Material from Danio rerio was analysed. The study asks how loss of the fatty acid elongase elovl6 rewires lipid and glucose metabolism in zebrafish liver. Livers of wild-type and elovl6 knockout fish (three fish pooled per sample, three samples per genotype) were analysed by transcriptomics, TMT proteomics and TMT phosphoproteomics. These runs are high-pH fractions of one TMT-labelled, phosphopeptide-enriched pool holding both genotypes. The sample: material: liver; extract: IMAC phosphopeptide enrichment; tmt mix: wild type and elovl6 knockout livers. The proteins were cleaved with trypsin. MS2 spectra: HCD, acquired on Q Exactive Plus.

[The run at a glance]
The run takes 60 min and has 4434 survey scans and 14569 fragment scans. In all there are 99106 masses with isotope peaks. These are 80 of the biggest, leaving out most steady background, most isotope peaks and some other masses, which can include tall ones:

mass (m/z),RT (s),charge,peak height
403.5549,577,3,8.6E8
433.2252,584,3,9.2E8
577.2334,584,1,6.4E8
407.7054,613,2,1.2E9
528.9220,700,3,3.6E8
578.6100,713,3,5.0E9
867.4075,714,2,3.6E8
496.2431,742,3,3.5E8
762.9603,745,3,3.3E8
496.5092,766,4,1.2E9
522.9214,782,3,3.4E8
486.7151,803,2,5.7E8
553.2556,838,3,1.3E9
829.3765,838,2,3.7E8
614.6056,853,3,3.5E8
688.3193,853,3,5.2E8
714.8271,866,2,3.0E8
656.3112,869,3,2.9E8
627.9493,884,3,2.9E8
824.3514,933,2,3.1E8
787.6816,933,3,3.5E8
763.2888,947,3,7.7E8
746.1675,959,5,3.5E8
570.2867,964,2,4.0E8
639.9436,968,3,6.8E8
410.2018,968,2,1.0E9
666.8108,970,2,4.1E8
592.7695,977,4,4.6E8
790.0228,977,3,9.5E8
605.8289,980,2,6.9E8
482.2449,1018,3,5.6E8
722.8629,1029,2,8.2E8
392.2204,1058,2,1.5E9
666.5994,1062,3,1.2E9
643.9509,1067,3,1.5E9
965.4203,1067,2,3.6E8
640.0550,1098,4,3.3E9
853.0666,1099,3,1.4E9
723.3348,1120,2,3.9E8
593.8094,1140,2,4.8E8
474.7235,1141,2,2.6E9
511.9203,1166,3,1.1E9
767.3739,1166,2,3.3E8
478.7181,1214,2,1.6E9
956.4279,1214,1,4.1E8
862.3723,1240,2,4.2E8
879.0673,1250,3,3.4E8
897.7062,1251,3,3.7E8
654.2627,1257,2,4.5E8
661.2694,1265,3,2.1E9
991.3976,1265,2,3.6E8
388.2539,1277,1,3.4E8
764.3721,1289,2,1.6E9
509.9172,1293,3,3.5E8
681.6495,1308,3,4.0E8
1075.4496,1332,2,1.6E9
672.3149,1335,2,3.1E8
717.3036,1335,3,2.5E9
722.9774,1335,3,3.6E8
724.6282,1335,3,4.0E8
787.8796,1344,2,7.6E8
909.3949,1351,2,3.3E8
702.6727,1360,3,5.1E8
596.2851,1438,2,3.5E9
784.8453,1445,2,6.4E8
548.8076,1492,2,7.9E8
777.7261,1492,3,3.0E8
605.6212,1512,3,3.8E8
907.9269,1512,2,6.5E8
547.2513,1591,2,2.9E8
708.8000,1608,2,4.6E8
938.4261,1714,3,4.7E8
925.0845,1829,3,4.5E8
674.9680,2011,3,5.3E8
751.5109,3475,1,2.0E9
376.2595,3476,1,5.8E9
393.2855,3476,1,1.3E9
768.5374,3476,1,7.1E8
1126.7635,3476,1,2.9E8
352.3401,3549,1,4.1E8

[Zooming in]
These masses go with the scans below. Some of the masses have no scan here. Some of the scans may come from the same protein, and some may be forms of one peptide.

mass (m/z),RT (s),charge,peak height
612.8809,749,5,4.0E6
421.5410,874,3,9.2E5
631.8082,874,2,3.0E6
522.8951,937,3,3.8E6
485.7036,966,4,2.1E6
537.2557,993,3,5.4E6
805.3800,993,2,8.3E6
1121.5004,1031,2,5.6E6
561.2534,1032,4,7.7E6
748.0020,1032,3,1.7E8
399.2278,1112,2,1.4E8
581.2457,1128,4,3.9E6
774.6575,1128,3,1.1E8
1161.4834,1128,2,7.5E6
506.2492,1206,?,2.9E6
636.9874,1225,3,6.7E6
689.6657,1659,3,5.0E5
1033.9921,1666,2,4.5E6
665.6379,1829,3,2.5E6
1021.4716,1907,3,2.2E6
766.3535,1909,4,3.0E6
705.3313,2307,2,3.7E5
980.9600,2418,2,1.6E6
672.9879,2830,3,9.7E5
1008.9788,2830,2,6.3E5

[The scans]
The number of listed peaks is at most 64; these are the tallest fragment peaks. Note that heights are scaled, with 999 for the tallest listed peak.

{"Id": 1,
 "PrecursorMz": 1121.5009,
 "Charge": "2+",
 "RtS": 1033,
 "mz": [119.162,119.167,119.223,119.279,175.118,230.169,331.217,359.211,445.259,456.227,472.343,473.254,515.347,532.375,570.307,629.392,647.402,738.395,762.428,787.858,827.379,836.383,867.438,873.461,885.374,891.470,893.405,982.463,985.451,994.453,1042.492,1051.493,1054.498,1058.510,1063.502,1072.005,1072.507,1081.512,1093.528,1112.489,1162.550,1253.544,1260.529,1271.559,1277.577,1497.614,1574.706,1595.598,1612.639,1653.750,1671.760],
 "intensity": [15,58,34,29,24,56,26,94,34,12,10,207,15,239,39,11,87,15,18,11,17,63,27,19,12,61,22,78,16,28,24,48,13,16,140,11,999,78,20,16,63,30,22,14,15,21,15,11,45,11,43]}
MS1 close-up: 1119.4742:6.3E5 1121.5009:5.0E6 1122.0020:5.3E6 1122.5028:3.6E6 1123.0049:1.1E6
Likeliest peptide: [TMT6plex]-ENPPAEDS[Phospho]SDEDDK[TMT6plex]R - 98%
Assignments: y1 at 175.118, whole tag at 230.169, a1 at 331.217, b1 at 359.211, a2 at 445.259, b2-NH3 at 456.227, b2 at 473.254, y2-NH3 at 515.347, y2 at 532.375, b3 at 570.307, y3-H2O at 629.392, y3 at 647.402, b5 at 738.395, y4 at 762.428, y12-H3PO4 2+ at 787.858, y13-H3PO4 2+ at 836.383, b6 at 867.438, y5-H2O at 873.461, y13 2+ at 885.374, y5 at 891.470, y14-H3PO4 2+ at 893.405, b7 at 982.463, b14-H3PO4 2+ at 985.451, b8-H3PO4 at 1051.493, parent-H3PO4 2+ at 1072.507, y7 at 1093.528, parent-H2O 2+ at 1112.489, y8-H3PO4 at 1162.550, b10-H3PO4 at 1253.544, y8 at 1260.529, y9-H3PO4 at 1277.577, b12-H3PO4 at 1497.614, y12-H3PO4 at 1574.706, b12 at 1595.598, b13-H3PO4 at 1612.639, y13-H3PO4 at 1671.760

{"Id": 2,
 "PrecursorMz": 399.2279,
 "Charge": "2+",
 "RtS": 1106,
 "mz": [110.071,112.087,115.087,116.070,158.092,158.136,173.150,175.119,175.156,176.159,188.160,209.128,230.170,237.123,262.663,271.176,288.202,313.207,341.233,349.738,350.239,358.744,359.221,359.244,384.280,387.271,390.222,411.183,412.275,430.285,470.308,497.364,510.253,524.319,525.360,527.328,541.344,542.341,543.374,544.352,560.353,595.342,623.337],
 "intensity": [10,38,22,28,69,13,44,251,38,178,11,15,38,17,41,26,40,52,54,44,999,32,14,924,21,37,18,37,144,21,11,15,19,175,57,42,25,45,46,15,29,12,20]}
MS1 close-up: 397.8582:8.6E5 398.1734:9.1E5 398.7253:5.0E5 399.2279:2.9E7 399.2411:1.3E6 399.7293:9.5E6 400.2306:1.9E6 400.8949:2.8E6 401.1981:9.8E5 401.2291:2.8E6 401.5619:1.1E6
Likeliest peptide: no confident match

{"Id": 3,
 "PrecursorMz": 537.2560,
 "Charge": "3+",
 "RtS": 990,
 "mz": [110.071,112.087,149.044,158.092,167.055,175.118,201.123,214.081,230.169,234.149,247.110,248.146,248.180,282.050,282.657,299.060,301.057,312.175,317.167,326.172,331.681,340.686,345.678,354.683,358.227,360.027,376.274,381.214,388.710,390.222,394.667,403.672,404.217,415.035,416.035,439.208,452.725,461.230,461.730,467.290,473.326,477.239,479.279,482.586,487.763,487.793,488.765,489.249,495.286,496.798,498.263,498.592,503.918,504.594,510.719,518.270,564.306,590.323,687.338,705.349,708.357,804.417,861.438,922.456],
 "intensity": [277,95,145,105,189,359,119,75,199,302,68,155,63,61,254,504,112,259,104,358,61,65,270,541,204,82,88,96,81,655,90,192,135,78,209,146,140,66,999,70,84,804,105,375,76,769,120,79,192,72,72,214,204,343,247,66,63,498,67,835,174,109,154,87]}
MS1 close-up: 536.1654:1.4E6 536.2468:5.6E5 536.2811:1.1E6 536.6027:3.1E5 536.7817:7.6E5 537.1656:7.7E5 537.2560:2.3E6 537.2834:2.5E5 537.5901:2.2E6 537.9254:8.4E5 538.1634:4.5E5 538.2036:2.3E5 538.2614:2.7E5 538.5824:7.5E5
Likeliest peptide: [TMT6plex]-QHS[Phospho]SGVDLSGSAR - 90%; else [TMT6plex]-QHSS[Phospho]GVDLSGSAR - 5%
The peaks do not settle the modification site.
Assignments for the leading candidate: Imm-H at 110.071, Imm-R-NH3 at 112.087, y1-NH3 at 158.092, y1 at 175.118, internal LS at 201.123, whole tag at 230.169, b2 2+ at 248.146, b3-H3PO4 2+ at 282.657, b4-H3PO4 2+ at 326.172, b5-H3PO4 2+ at 354.683, b1 at 358.227, b5-H2O 2+ at 394.667, b5 2+ at 403.672, b6-H3PO4 2+ at 404.217, b7-H3PO4 2+ at 461.730, a2 at 467.290, y5 at 477.239, b2 at 495.286, parent-H3PO4 3+ at 504.594, b7 2+ at 510.719, b8-H3PO4 2+ at 518.270, b3-H3PO4 at 564.306, y6 at 590.323, y7-H2O at 687.338, y7 at 705.349, b5-H3PO4 at 708.357, y8 at 804.417, y9 at 861.438, b7-H3PO4 at 922.456

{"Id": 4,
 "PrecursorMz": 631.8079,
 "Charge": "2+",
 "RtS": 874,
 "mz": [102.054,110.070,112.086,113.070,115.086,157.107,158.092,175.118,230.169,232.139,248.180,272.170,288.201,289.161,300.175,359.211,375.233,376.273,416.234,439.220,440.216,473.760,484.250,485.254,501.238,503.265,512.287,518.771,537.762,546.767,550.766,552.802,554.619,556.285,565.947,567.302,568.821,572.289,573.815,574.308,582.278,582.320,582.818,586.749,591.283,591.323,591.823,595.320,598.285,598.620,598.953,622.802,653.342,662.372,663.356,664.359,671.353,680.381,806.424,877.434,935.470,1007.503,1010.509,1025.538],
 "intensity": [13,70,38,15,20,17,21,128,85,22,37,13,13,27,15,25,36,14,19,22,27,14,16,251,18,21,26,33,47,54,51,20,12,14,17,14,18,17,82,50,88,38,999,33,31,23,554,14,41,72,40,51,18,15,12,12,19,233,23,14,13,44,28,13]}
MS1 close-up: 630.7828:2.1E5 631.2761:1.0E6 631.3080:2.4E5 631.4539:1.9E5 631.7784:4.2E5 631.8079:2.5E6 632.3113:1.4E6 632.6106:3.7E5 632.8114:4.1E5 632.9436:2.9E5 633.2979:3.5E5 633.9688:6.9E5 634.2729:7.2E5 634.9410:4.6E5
Likeliest peptide: [TMT6plex]-EGS[Phospho]PAHSLR - 99%
Assignments: Imm-E at 102.054, Imm-H at 110.070, Imm-R-NH3 at 112.086, y1-H2O at 157.107, y1-NH3 at 158.092, y1 at 175.118, whole tag at 230.169, y2 at 288.201, b1 at 359.211, y3 at 375.233, b2 at 416.234, b7-H3PO4 2+ at 439.220, b3-H3PO4 at 485.254, y4 at 512.287, parent-H3PO4 2+ at 582.818, parent-H2O 2+ at 622.802, b5-H3PO4 at 653.342, y6-H2O at 662.372, y6-NH3 at 663.356, y6 at 680.381, y8-H3PO4 at 806.424, b7-H3PO4 at 877.434

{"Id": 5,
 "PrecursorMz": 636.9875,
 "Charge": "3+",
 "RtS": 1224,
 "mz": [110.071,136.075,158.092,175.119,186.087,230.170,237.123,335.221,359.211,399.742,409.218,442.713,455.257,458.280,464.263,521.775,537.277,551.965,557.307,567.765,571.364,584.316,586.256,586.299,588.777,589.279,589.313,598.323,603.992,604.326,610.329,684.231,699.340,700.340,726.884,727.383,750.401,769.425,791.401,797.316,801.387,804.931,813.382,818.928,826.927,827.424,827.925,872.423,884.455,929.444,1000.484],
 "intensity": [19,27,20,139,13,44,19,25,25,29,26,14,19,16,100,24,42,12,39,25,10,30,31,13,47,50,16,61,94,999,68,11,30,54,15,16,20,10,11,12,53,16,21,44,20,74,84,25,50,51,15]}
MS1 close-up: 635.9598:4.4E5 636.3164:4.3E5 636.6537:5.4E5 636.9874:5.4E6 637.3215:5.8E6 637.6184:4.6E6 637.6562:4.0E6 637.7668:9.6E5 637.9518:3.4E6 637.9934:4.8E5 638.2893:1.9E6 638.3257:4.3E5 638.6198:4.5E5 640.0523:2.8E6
Likeliest peptide: [TMT6plex]-EVLS[Phospho]EDEEK[TMT6plex]HR - 99%
Assignments: Imm-H at 110.071, y1-NH3 at 158.092, y1 at 175.119, whole tag at 230.170, y3 2+ at 335.221, b1 at 359.211, y4 2+ at 399.742, y5-H2O 2+ at 455.257, b2 at 458.280, y5 2+ at 464.263, y6 2+ at 521.775, b3 at 571.364, y7 2+ at 586.299, parent-H3PO4 3+ at 604.326, y10-H3PO4 2+ at 726.884, y10-H3PO4 2+ isotope at 727.383, b9-H3PO4 2+ at 750.401, b5-H3PO4 at 769.425, b10-H3PO4 2+ at 818.928, b6-H3PO4 at 884.455

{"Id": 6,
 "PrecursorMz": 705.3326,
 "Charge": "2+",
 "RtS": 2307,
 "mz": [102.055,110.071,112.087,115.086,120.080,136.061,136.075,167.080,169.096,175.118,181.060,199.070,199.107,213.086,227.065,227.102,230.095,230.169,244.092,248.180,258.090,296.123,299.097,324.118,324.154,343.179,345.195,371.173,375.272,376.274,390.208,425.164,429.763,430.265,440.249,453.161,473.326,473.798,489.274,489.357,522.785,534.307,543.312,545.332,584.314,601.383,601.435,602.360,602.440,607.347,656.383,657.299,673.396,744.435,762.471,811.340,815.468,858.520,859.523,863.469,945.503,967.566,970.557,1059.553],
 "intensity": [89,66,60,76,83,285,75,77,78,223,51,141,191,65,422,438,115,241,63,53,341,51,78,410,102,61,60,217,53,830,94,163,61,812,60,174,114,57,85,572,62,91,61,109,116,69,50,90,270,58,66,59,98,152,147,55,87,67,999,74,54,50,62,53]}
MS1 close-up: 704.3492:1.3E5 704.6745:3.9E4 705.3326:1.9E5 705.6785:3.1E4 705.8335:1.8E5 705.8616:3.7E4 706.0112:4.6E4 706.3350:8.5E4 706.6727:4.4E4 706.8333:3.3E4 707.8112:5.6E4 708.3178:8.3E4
Likeliest peptide: [Acetyl]-S[Phospho]DPEPC[Carbamidomethyl]LIK[TMT6plex] - 98%
Assignments: Imm-E at 102.055, internal PE-CO at 199.107, internal DP at 213.086, b2-H3PO4 at 227.065, internal PE at 227.102, internal PC[Carbamidomethyl]-CO at 230.095, whole tag at 230.169, internal PC[Carbamidomethyl] at 258.090, b3-H3PO4 at 324.118, internal PEP at 324.154, internal PC[Carbamidomethyl]L at 371.173, y1 at 376.274, y5 2+ at 430.265, b4-H3PO4 at 453.161, y2 at 489.357, y7-H2O 2+ at 534.307, y7 2+ at 543.312, y3 at 602.440, y4 at 762.471, y5 at 859.523, y6-H2O at 970.557

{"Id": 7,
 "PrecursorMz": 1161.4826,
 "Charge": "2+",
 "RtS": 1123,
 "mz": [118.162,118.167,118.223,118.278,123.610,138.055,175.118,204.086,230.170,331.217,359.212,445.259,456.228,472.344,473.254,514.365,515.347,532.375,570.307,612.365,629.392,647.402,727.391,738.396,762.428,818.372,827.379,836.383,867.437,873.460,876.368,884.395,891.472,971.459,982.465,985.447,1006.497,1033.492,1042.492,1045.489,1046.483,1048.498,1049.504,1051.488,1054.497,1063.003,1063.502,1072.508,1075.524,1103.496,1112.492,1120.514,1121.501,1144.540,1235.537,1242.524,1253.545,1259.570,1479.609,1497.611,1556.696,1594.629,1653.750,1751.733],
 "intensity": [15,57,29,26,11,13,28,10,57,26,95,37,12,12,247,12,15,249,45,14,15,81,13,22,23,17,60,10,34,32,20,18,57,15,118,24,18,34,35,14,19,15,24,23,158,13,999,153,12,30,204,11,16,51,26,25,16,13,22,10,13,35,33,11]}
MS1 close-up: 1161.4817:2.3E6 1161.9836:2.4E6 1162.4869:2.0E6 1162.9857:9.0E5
Against scan 1, this peptide measures about 79.96 Da heavier. The peaks in common include scan 1's b5, b6, b7, y1, y2, y3, y4 and y5.
Likeliest peptide: [TMT6plex]-ENPPAEDS[Phospho]S[Phospho]DEDDK[TMT6plex]R - 99%
Assignments: y1 at 175.118, whole tag at 230.170, a1 at 331.217, b1 at 359.212, a2 at 445.259, b2-NH3 at 456.228, b2 at 473.254, y2-H2O at 514.365, y2-NH3 at 515.347, y2 at 532.375, b3 at 570.307, y3-H2O at 629.392, y3 at 647.402, b5 at 738.396, y4 at 762.428, b6 at 867.437, y5-H2O at 873.460, y13-H3PO4 2+ at 876.368, y5 at 891.472, b7 at 982.465, y6 at 1006.497, b8-H3PO4 at 1051.488, y7-H3PO4 at 1075.524, parent-H3PO4 2+ at 1112.492, y8-H3PO4 at 1242.524, y13-H3PO4 at 1751.733

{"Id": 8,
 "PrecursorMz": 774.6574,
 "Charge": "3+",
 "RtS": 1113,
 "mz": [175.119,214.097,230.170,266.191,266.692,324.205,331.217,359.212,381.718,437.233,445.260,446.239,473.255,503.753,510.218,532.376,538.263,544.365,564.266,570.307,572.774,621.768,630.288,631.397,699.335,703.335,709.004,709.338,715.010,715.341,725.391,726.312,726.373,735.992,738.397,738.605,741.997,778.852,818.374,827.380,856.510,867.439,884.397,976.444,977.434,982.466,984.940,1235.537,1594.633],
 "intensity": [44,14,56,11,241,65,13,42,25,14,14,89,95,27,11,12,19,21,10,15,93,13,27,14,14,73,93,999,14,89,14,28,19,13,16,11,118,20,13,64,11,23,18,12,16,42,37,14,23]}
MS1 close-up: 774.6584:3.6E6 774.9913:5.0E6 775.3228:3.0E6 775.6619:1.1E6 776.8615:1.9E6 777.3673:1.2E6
Same neutral mass as scan 7, at another charge and at about the same time. Recurring here: scan 7's b1, b2, b3, b5, b6, b7, y1 and y2.
Likeliest peptide: [TMT6plex]-ENPPAEDS[Phospho]S[Phospho]DEDDK[TMT6plex]R - 99%
Assignments: y1 at 175.119, whole tag at 230.170, y2 2+ at 266.692, y3 2+ at 324.205, a1 at 331.217, b1 at 359.212, y4 2+ at 381.718, y5-H2O 2+ at 437.233, a2 at 445.260, y5 2+ at 446.239, b2 at 473.255, y6 2+ at 503.753, internal PPAED at 510.218, y2 at 532.376, y7-H3PO4 2+ at 538.263, b3 at 570.307, y8-H3PO4 2+ at 621.768, b5 at 738.397, parent-H3PO4 3+ at 741.997, b6 at 867.439, b7 at 982.466

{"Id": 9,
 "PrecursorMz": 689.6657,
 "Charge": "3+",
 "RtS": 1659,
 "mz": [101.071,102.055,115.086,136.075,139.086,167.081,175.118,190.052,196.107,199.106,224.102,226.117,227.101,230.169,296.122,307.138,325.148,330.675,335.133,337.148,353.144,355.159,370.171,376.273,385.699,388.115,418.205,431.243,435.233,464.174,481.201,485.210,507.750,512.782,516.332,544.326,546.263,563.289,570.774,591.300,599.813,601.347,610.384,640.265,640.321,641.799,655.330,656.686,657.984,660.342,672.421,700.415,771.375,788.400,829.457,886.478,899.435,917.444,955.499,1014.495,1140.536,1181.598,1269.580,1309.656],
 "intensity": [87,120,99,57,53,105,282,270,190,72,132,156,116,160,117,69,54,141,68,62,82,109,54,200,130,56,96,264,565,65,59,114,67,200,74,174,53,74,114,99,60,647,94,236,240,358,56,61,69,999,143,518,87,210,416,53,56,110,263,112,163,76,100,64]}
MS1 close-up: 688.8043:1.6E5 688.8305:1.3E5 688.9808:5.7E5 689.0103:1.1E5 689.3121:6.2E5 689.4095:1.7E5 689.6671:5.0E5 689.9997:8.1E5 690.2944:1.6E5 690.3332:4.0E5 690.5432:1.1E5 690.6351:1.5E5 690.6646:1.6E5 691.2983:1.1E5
Likeliest peptide: [TMT6plex]-SNIGVEGS[Phospho]PEQPQPYR - 99%
Assignments: Imm-Q at 101.071, Imm-E at 102.055, Imm-Y at 136.075, y1 at 175.118, internal PE-CO at 199.106, internal QP at 226.117, internal PE at 227.101, whole tag at 230.169, y5 2+ at 330.675, internal PEQ-H2O at 337.148, internal PEQ at 355.159, y3-NH3 at 418.205, b2 at 431.243, y3 at 435.233, y8 2+ at 507.750, a3 at 516.332, b3 at 544.326, y4-NH3 at 546.263, y4 at 563.289, y10-H3PO4 2+ at 570.774, b4 at 601.347, y5 at 660.342, a5 at 672.421, b5 at 700.415, y6-NH3 at 771.375, y6 at 788.400, b6 at 829.457, b7 at 886.478, y7-H2O at 899.435, y7 at 917.444, b8-H3PO4 at 955.499, y8 at 1014.495, y10-H3PO4 at 1140.536, b10-H3PO4 at 1181.598, y11-H3PO4 at 1269.580, b11-H3PO4 at 1309.656

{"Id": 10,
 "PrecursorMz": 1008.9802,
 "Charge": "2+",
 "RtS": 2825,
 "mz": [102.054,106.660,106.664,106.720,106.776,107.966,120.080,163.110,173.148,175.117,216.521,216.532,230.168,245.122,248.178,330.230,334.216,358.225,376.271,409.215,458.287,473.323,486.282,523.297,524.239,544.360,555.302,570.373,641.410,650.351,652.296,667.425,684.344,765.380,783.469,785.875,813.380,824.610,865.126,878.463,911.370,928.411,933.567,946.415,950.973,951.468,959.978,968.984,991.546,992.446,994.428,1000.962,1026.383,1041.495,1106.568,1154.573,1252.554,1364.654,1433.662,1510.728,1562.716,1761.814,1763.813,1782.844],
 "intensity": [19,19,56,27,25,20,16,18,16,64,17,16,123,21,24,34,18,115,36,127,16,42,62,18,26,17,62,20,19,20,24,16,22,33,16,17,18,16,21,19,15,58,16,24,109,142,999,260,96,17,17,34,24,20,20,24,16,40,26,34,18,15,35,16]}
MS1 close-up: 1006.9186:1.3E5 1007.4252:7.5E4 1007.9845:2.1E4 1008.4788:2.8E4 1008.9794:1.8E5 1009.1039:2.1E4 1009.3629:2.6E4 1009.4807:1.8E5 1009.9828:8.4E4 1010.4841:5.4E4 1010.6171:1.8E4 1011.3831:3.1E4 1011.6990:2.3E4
Likeliest peptide: [TMT6plex]-QQS[Phospho]EEDLLLQDFSR - 99%
Assignments: Imm-E at 102.054, Imm-F at 120.080, y1 at 175.117, whole tag at 230.168, y2-NH3 at 245.122, a1 at 330.230, b1 at 358.225, y3 at 409.215, a2 at 458.287, b2 at 486.282, y4 at 524.239, b3-H3PO4 at 555.302, y5 at 652.296, b4-H3PO4 at 684.344, y6 at 765.380, b5-H3PO4 at 813.380, y7 at 878.463, b6-H3PO4 at 928.411, parent-H3PO4 2+ at 959.978, y8 at 991.546, b6 at 1026.383, b7-H3PO4 at 1041.495, y9 at 1106.568, b8-H3PO4 at 1154.573, b8 at 1252.554, y11 at 1364.654, y12-H3PO4 at 1433.662, b11-H3PO4 at 1510.728

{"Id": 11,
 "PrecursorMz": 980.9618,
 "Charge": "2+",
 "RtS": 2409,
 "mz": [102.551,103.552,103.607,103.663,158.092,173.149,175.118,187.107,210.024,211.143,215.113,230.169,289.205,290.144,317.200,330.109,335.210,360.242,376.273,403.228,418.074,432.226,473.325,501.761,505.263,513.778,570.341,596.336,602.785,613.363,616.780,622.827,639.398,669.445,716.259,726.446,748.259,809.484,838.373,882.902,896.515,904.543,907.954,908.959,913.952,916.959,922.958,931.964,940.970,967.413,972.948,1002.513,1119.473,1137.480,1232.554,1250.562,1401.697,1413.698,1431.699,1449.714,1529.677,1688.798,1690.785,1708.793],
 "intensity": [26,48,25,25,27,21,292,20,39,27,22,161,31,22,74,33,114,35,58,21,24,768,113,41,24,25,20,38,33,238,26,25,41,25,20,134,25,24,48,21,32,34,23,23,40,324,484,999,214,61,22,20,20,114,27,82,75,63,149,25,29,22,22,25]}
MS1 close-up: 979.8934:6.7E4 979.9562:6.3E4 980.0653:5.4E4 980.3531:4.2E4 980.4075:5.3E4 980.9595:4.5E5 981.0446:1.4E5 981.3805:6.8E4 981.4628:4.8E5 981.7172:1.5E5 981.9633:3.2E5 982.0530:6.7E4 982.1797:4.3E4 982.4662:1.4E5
Likeliest peptide: unassigned

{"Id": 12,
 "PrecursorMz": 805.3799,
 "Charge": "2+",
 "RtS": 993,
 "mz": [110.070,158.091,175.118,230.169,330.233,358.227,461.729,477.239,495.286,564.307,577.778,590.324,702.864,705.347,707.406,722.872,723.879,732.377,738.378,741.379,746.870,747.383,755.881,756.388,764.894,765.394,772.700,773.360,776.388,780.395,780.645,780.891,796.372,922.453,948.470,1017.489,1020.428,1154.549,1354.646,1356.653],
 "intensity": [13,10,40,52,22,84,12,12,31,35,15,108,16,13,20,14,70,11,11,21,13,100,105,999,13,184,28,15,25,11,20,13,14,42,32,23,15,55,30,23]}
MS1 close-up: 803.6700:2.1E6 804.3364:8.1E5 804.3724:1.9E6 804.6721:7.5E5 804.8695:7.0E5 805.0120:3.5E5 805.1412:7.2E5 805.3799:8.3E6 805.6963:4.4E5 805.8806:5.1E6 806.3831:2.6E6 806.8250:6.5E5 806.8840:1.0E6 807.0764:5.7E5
The same neutral mass as scan 3, in a different charge state and at about the same time. Shared peaks include that scan's b1, b2, y1, y5, y6 and y7.
Likeliest peptide: [TMT6plex]-QHS[Phospho]SGVDLSGSAR - 98%
Assignments: Imm-H at 110.070, y1-NH3 at 158.091, y1 at 175.118, whole tag at 230.169, a1 at 330.233, b1 at 358.227, b7-H3PO4 2+ at 461.729, y5 at 477.239, b2 at 495.286, b3-H3PO4 at 564.307, y12-H3PO4 2+ at 577.778, y6 at 590.324, y7 at 705.347, parent-H3PO4 2+ at 756.388, parent-H2O 2+ at 796.372, b7-H3PO4 at 922.453, y10 at 948.470, y11-H3PO4 at 1017.489, b7 at 1020.428, y12-H3PO4 at 1154.549

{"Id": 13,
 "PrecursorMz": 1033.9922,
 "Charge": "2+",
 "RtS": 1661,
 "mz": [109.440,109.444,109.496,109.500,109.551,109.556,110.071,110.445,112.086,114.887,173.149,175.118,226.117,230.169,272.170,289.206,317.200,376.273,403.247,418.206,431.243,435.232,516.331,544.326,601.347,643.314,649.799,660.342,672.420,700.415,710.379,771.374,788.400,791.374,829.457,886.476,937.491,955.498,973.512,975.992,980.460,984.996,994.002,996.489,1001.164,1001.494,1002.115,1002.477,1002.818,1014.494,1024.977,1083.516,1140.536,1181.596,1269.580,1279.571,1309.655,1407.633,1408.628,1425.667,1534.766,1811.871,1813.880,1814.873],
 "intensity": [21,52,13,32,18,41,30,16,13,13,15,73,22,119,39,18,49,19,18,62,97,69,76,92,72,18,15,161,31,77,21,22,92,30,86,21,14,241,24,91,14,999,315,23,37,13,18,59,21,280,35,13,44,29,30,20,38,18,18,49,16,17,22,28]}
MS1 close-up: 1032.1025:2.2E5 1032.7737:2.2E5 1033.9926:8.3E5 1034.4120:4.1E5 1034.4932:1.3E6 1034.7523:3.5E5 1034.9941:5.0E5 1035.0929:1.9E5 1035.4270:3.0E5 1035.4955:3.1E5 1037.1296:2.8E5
Same neutral mass as scan 9, at another charge and at about the same time. Shared peaks include that scan's b5, b6, b7, y1, y3, y5, y6 and y8.
Likeliest peptide: [TMT6plex]-SNIGVEGS[Phospho]PEQPQPYR - 99%
Assignments: Imm-R-NH3 at 112.086, y1 at 175.118, internal QP at 226.117, whole tag at 230.169, a1 at 289.206, b1 at 317.200, a2 at 403.247, y3-NH3 at 418.206, b2 at 431.243, y3 at 435.232, a3 at 516.331, b3 at 544.326, b4 at 601.347, y5-NH3 at 643.314, y5 at 660.342, a5 at 672.420, b5 at 700.415, y6-NH3 at 771.374, y6 at 788.400, b6 at 829.457, b7 at 886.476, b8-H3PO4 at 955.498, parent-H3PO4 2+ at 984.996, y8-H2O at 996.489, y8 at 1014.494, parent-H2O 2+ at 1024.977, y9-H3PO4 at 1083.516, y10-H3PO4 at 1140.536, b10-H3PO4 at 1181.596, y11-H3PO4 at 1269.580, b10 at 1279.571, b11-H3PO4 at 1309.655, b11 at 1407.633, b11 isotope at 1408.628, y13-H3PO4 at 1425.667, b13-H3PO4 at 1534.766

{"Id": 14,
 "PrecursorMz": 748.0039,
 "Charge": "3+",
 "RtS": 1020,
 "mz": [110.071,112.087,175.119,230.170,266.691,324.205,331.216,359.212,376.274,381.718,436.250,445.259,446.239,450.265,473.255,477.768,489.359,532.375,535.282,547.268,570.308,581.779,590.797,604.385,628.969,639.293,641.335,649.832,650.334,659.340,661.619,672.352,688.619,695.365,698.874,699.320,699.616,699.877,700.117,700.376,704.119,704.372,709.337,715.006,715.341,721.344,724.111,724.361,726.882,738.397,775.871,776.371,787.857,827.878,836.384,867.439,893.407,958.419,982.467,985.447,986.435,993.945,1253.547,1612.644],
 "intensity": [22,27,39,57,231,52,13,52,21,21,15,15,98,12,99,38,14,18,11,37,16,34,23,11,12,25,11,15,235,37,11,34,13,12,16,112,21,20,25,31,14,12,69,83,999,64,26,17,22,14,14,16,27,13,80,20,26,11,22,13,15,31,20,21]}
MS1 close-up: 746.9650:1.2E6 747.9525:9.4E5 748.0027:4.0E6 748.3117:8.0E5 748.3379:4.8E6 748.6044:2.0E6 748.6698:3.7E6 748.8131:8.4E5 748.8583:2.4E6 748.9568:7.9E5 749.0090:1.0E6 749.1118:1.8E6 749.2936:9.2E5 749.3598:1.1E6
The same neutral mass as scan 1, in a different charge state and at about the same time. The peaks in common include that scan's b1, b2, b3, b5, b6, b7, y1 and y2.
Likeliest peptide: [TMT6plex]-ENPPAEDS[Phospho]SDEDDK[TMT6plex]R - 90%; else [TMT6plex]-ENPPAEDSS[Phospho]DEDDK[TMT6plex]R - 5%
The peaks do not settle the modification site.
Assignments for the leading candidate: Imm-R-NH3 at 112.087, y1 at 175.119, whole tag at 230.170, y2 2+ at 266.691, y3 2+ at 324.205, a1 at 331.216, b1 at 359.212, y4 2+ at 381.718, a2 at 445.259, y5 2+ at 446.239, b2 at 473.255, y2 at 532.375, y7 2+ at 547.268, b3 at 570.308, y8-H3PO4 2+ at 581.779, y9-H3PO4 2+ at 639.293, b4-NH3 at 650.334, parent-H3PO4 3+ at 715.341, b5 at 738.397, y12-H3PO4 2+ at 787.857, y13-H3PO4 2+ at 836.384, b6 at 867.439, y14-H3PO4 2+ at 893.407, b7 at 982.467, b14-H3PO4 2+ at 985.447, b10-H3PO4 at 1253.547, b13-H3PO4 at 1612.644

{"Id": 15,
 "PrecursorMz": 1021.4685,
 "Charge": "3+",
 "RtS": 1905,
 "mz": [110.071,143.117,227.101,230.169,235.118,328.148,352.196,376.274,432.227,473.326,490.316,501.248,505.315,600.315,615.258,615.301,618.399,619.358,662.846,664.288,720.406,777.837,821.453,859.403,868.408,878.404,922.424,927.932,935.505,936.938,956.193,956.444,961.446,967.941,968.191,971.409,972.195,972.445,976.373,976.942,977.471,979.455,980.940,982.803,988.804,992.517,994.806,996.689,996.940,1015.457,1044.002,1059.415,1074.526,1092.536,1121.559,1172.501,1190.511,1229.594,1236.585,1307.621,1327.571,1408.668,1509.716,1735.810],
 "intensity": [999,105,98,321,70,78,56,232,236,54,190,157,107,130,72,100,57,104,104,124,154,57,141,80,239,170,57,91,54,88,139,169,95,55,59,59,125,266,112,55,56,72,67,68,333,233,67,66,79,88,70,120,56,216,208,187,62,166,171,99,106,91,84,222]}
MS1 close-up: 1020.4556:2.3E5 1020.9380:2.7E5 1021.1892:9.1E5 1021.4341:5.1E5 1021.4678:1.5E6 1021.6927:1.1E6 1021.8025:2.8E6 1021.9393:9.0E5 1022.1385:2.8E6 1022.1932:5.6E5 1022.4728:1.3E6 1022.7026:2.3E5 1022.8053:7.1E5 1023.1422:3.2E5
Likeliest peptide: [TMT6plex]-SDS[Phospho]VYDTLHPETTADEGNTTENK[TMT6plex] - 95%
Assignments: Imm-H at 110.071, internal PE at 227.101, whole tag at 230.169, internal HP at 235.118, internal PET at 328.148, y4-NH3 2+ at 352.196, y1 at 376.274, b2 at 432.227, y2 at 490.316, b3-H3PO4 at 501.248, b4-H3PO4 at 600.315, internal PETTAD at 615.258, b9-H3PO4 2+ at 615.301, y3 at 619.358, b9 2+ at 664.288, y4 at 720.406, y5 at 821.453, y14-H2O 2+ at 859.403, y14 2+ at 868.408, b6-H3PO4 at 878.404, b15-H3PO4 2+ at 922.424, y15-H2O 2+ at 927.932, y15 2+ at 936.938, b15 2+ at 971.409, b6 at 976.373, b7-H3PO4 at 979.455, parent-H3PO4 3+ at 988.804, y7 at 992.517, parent-H2O 3+ at 1015.457, y17 2+ at 1044.002, b7-H2O at 1059.415, b8-H3PO4 at 1092.536, y8 at 1121.559, b8-H2O at 1172.501, b8 at 1190.511, b9-H3PO4 at 1229.594, y9 at 1236.585, y10 at 1307.621, b9 at 1327.571, y11 at 1408.668, y12 at 1509.716, y14 at 1735.810

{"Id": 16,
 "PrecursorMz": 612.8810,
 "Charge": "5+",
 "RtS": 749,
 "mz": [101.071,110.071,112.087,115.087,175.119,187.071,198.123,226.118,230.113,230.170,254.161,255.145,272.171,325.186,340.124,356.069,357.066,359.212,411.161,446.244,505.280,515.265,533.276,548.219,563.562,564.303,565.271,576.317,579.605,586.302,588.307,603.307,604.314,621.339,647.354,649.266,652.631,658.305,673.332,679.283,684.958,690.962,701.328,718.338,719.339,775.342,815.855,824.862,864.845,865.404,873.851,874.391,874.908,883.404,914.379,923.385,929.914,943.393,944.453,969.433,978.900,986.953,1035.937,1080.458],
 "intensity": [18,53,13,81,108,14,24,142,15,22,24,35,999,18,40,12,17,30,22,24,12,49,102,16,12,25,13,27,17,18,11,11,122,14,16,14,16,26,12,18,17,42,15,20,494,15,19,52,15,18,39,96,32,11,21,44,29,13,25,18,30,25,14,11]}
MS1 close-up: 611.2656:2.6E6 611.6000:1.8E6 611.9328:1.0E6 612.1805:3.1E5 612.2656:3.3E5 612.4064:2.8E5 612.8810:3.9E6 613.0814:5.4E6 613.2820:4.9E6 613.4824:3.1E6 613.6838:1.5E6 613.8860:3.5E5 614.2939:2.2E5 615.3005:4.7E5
Likeliest peptide: [TMT6plex]-ESSADPQVTQTHTHS[Phospho]PQTHAHSDPR - 45%; else [TMT6plex]-ESSADPQVTQTHTHSPQTHAHS[Phospho]DPR - 20%; else [TMT6plex]-ESSADPQVTQTHTHSPQT[Phospho]HAHSDPR - 10%; else [TMT6plex]-ESSADPQVTQTHT[Phospho]HSPQTHAHSDPR - 5%; else something unlisted - 20%
The peaks do not settle the modification site.
Assignments for the leading candidate: Imm-Q at 101.071, Imm-H at 110.071, Imm-R-NH3 at 112.087, y1 at 175.119, internal AD at 187.071, internal PQ-CO at 198.123, internal PQ at 226.118, internal TQ at 230.113, whole tag at 230.170, y2-H2O at 254.161, y2-NH3 at 255.145, y2 at 272.171, internal PQV at 325.186, internal HSD at 340.124, b1 at 359.212, internal AHSD at 411.161, b2 at 446.244, a3 at 505.280, b3-H2O at 515.265, b3 at 533.276, a4 at 576.317, b4-H2O at 586.302, b4 at 604.314, b5-H2O at 701.328, b5 at 719.339, b7 at 944.453

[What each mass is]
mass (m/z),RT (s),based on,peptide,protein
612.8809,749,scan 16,[TMT6plex]-ESSADPQVTQTHTHS[Phospho]PQTHAHSDPR (only a guess),"vcpip1, if the peptide is right"
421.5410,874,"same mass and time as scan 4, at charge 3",[TMT6plex]-EGS[Phospho]PAHSLR,vcpip1
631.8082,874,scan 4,[TMT6plex]-EGS[Phospho]PAHSLR,vcpip1
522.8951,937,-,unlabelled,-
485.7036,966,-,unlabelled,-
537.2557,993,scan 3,[TMT6plex]-QHS[Phospho]SGVDLSGSAR (site uncertain),vcpip1
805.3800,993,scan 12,[TMT6plex]-QHS[Phospho]SGVDLSGSAR,vcpip1
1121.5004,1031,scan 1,[TMT6plex]-ENPPAEDS[Phospho]SDEDDK[TMT6plex]R,stt3b
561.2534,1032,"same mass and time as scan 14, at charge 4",[TMT6plex]-ENPPAEDS[Phospho]SDEDDK[TMT6plex]R (site uncertain),stt3b
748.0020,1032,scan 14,[TMT6plex]-ENPPAEDS[Phospho]SDEDDK[TMT6plex]R (site uncertain),stt3b
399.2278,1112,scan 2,unlabelled,-
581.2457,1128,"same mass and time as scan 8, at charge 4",[TMT6plex]-ENPPAEDS[Phospho]S[Phospho]DEDDK[TMT6plex]R,stt3b
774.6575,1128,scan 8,[TMT6plex]-ENPPAEDS[Phospho]S[Phospho]DEDDK[TMT6plex]R,stt3b
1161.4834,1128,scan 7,[TMT6plex]-ENPPAEDS[Phospho]S[Phospho]DEDDK[TMT6plex]R,stt3b
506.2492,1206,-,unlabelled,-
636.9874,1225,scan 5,[TMT6plex]-EVLS[Phospho]EDEEK[TMT6plex]HR,znf982
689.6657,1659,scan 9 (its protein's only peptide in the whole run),[TMT6plex]-SNIGVEGS[Phospho]PEQPQPYR,dennd1a (rests on one peptide)
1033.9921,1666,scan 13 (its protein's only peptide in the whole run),[TMT6plex]-SNIGVEGS[Phospho]PEQPQPYR,dennd1a (rests on one peptide)
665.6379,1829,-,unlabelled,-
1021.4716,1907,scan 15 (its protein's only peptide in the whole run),[TMT6plex]-SDS[Phospho]VYDTLHPETTADEGNTTENK[TMT6plex],si:ch211-243a20.4 (rests on one peptide)
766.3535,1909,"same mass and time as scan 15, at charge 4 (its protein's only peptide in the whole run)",[TMT6plex]-SDS[Phospho]VYDTLHPETTADEGNTTENK[TMT6plex],si:ch211-243a20.4 (rests on one peptide)
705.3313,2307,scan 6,[Acetyl]-S[Phospho]DPEPC[Carbamidomethyl]LIK[TMT6plex],znf982
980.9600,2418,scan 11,unlabelled,-
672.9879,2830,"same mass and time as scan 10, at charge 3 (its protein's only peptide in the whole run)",[TMT6plex]-QQS[Phospho]EEDLLLQDFSR,ssr3 (rests on one peptide)
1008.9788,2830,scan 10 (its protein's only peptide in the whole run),[TMT6plex]-QQS[Phospho]EEDLLLQDFSR,ssr3 (rests on one peptide)

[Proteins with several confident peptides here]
- Scans 3, 4 and 12: 2 peptides of Deubiquitinating protein VCPIP1 (vcpip1, A0AC58HSN4). These scans cover residues 956-964 and 1001-1013 of its 1108 residues. Scan 16 may belong here too.
- Scans 5 and 6: 2 peptides of Uncharacterized protein znf982 isoform X1 (znf982, A0A8M6Z2H8). These scans cover residues 37-45 and 97-107 of its 554 residues.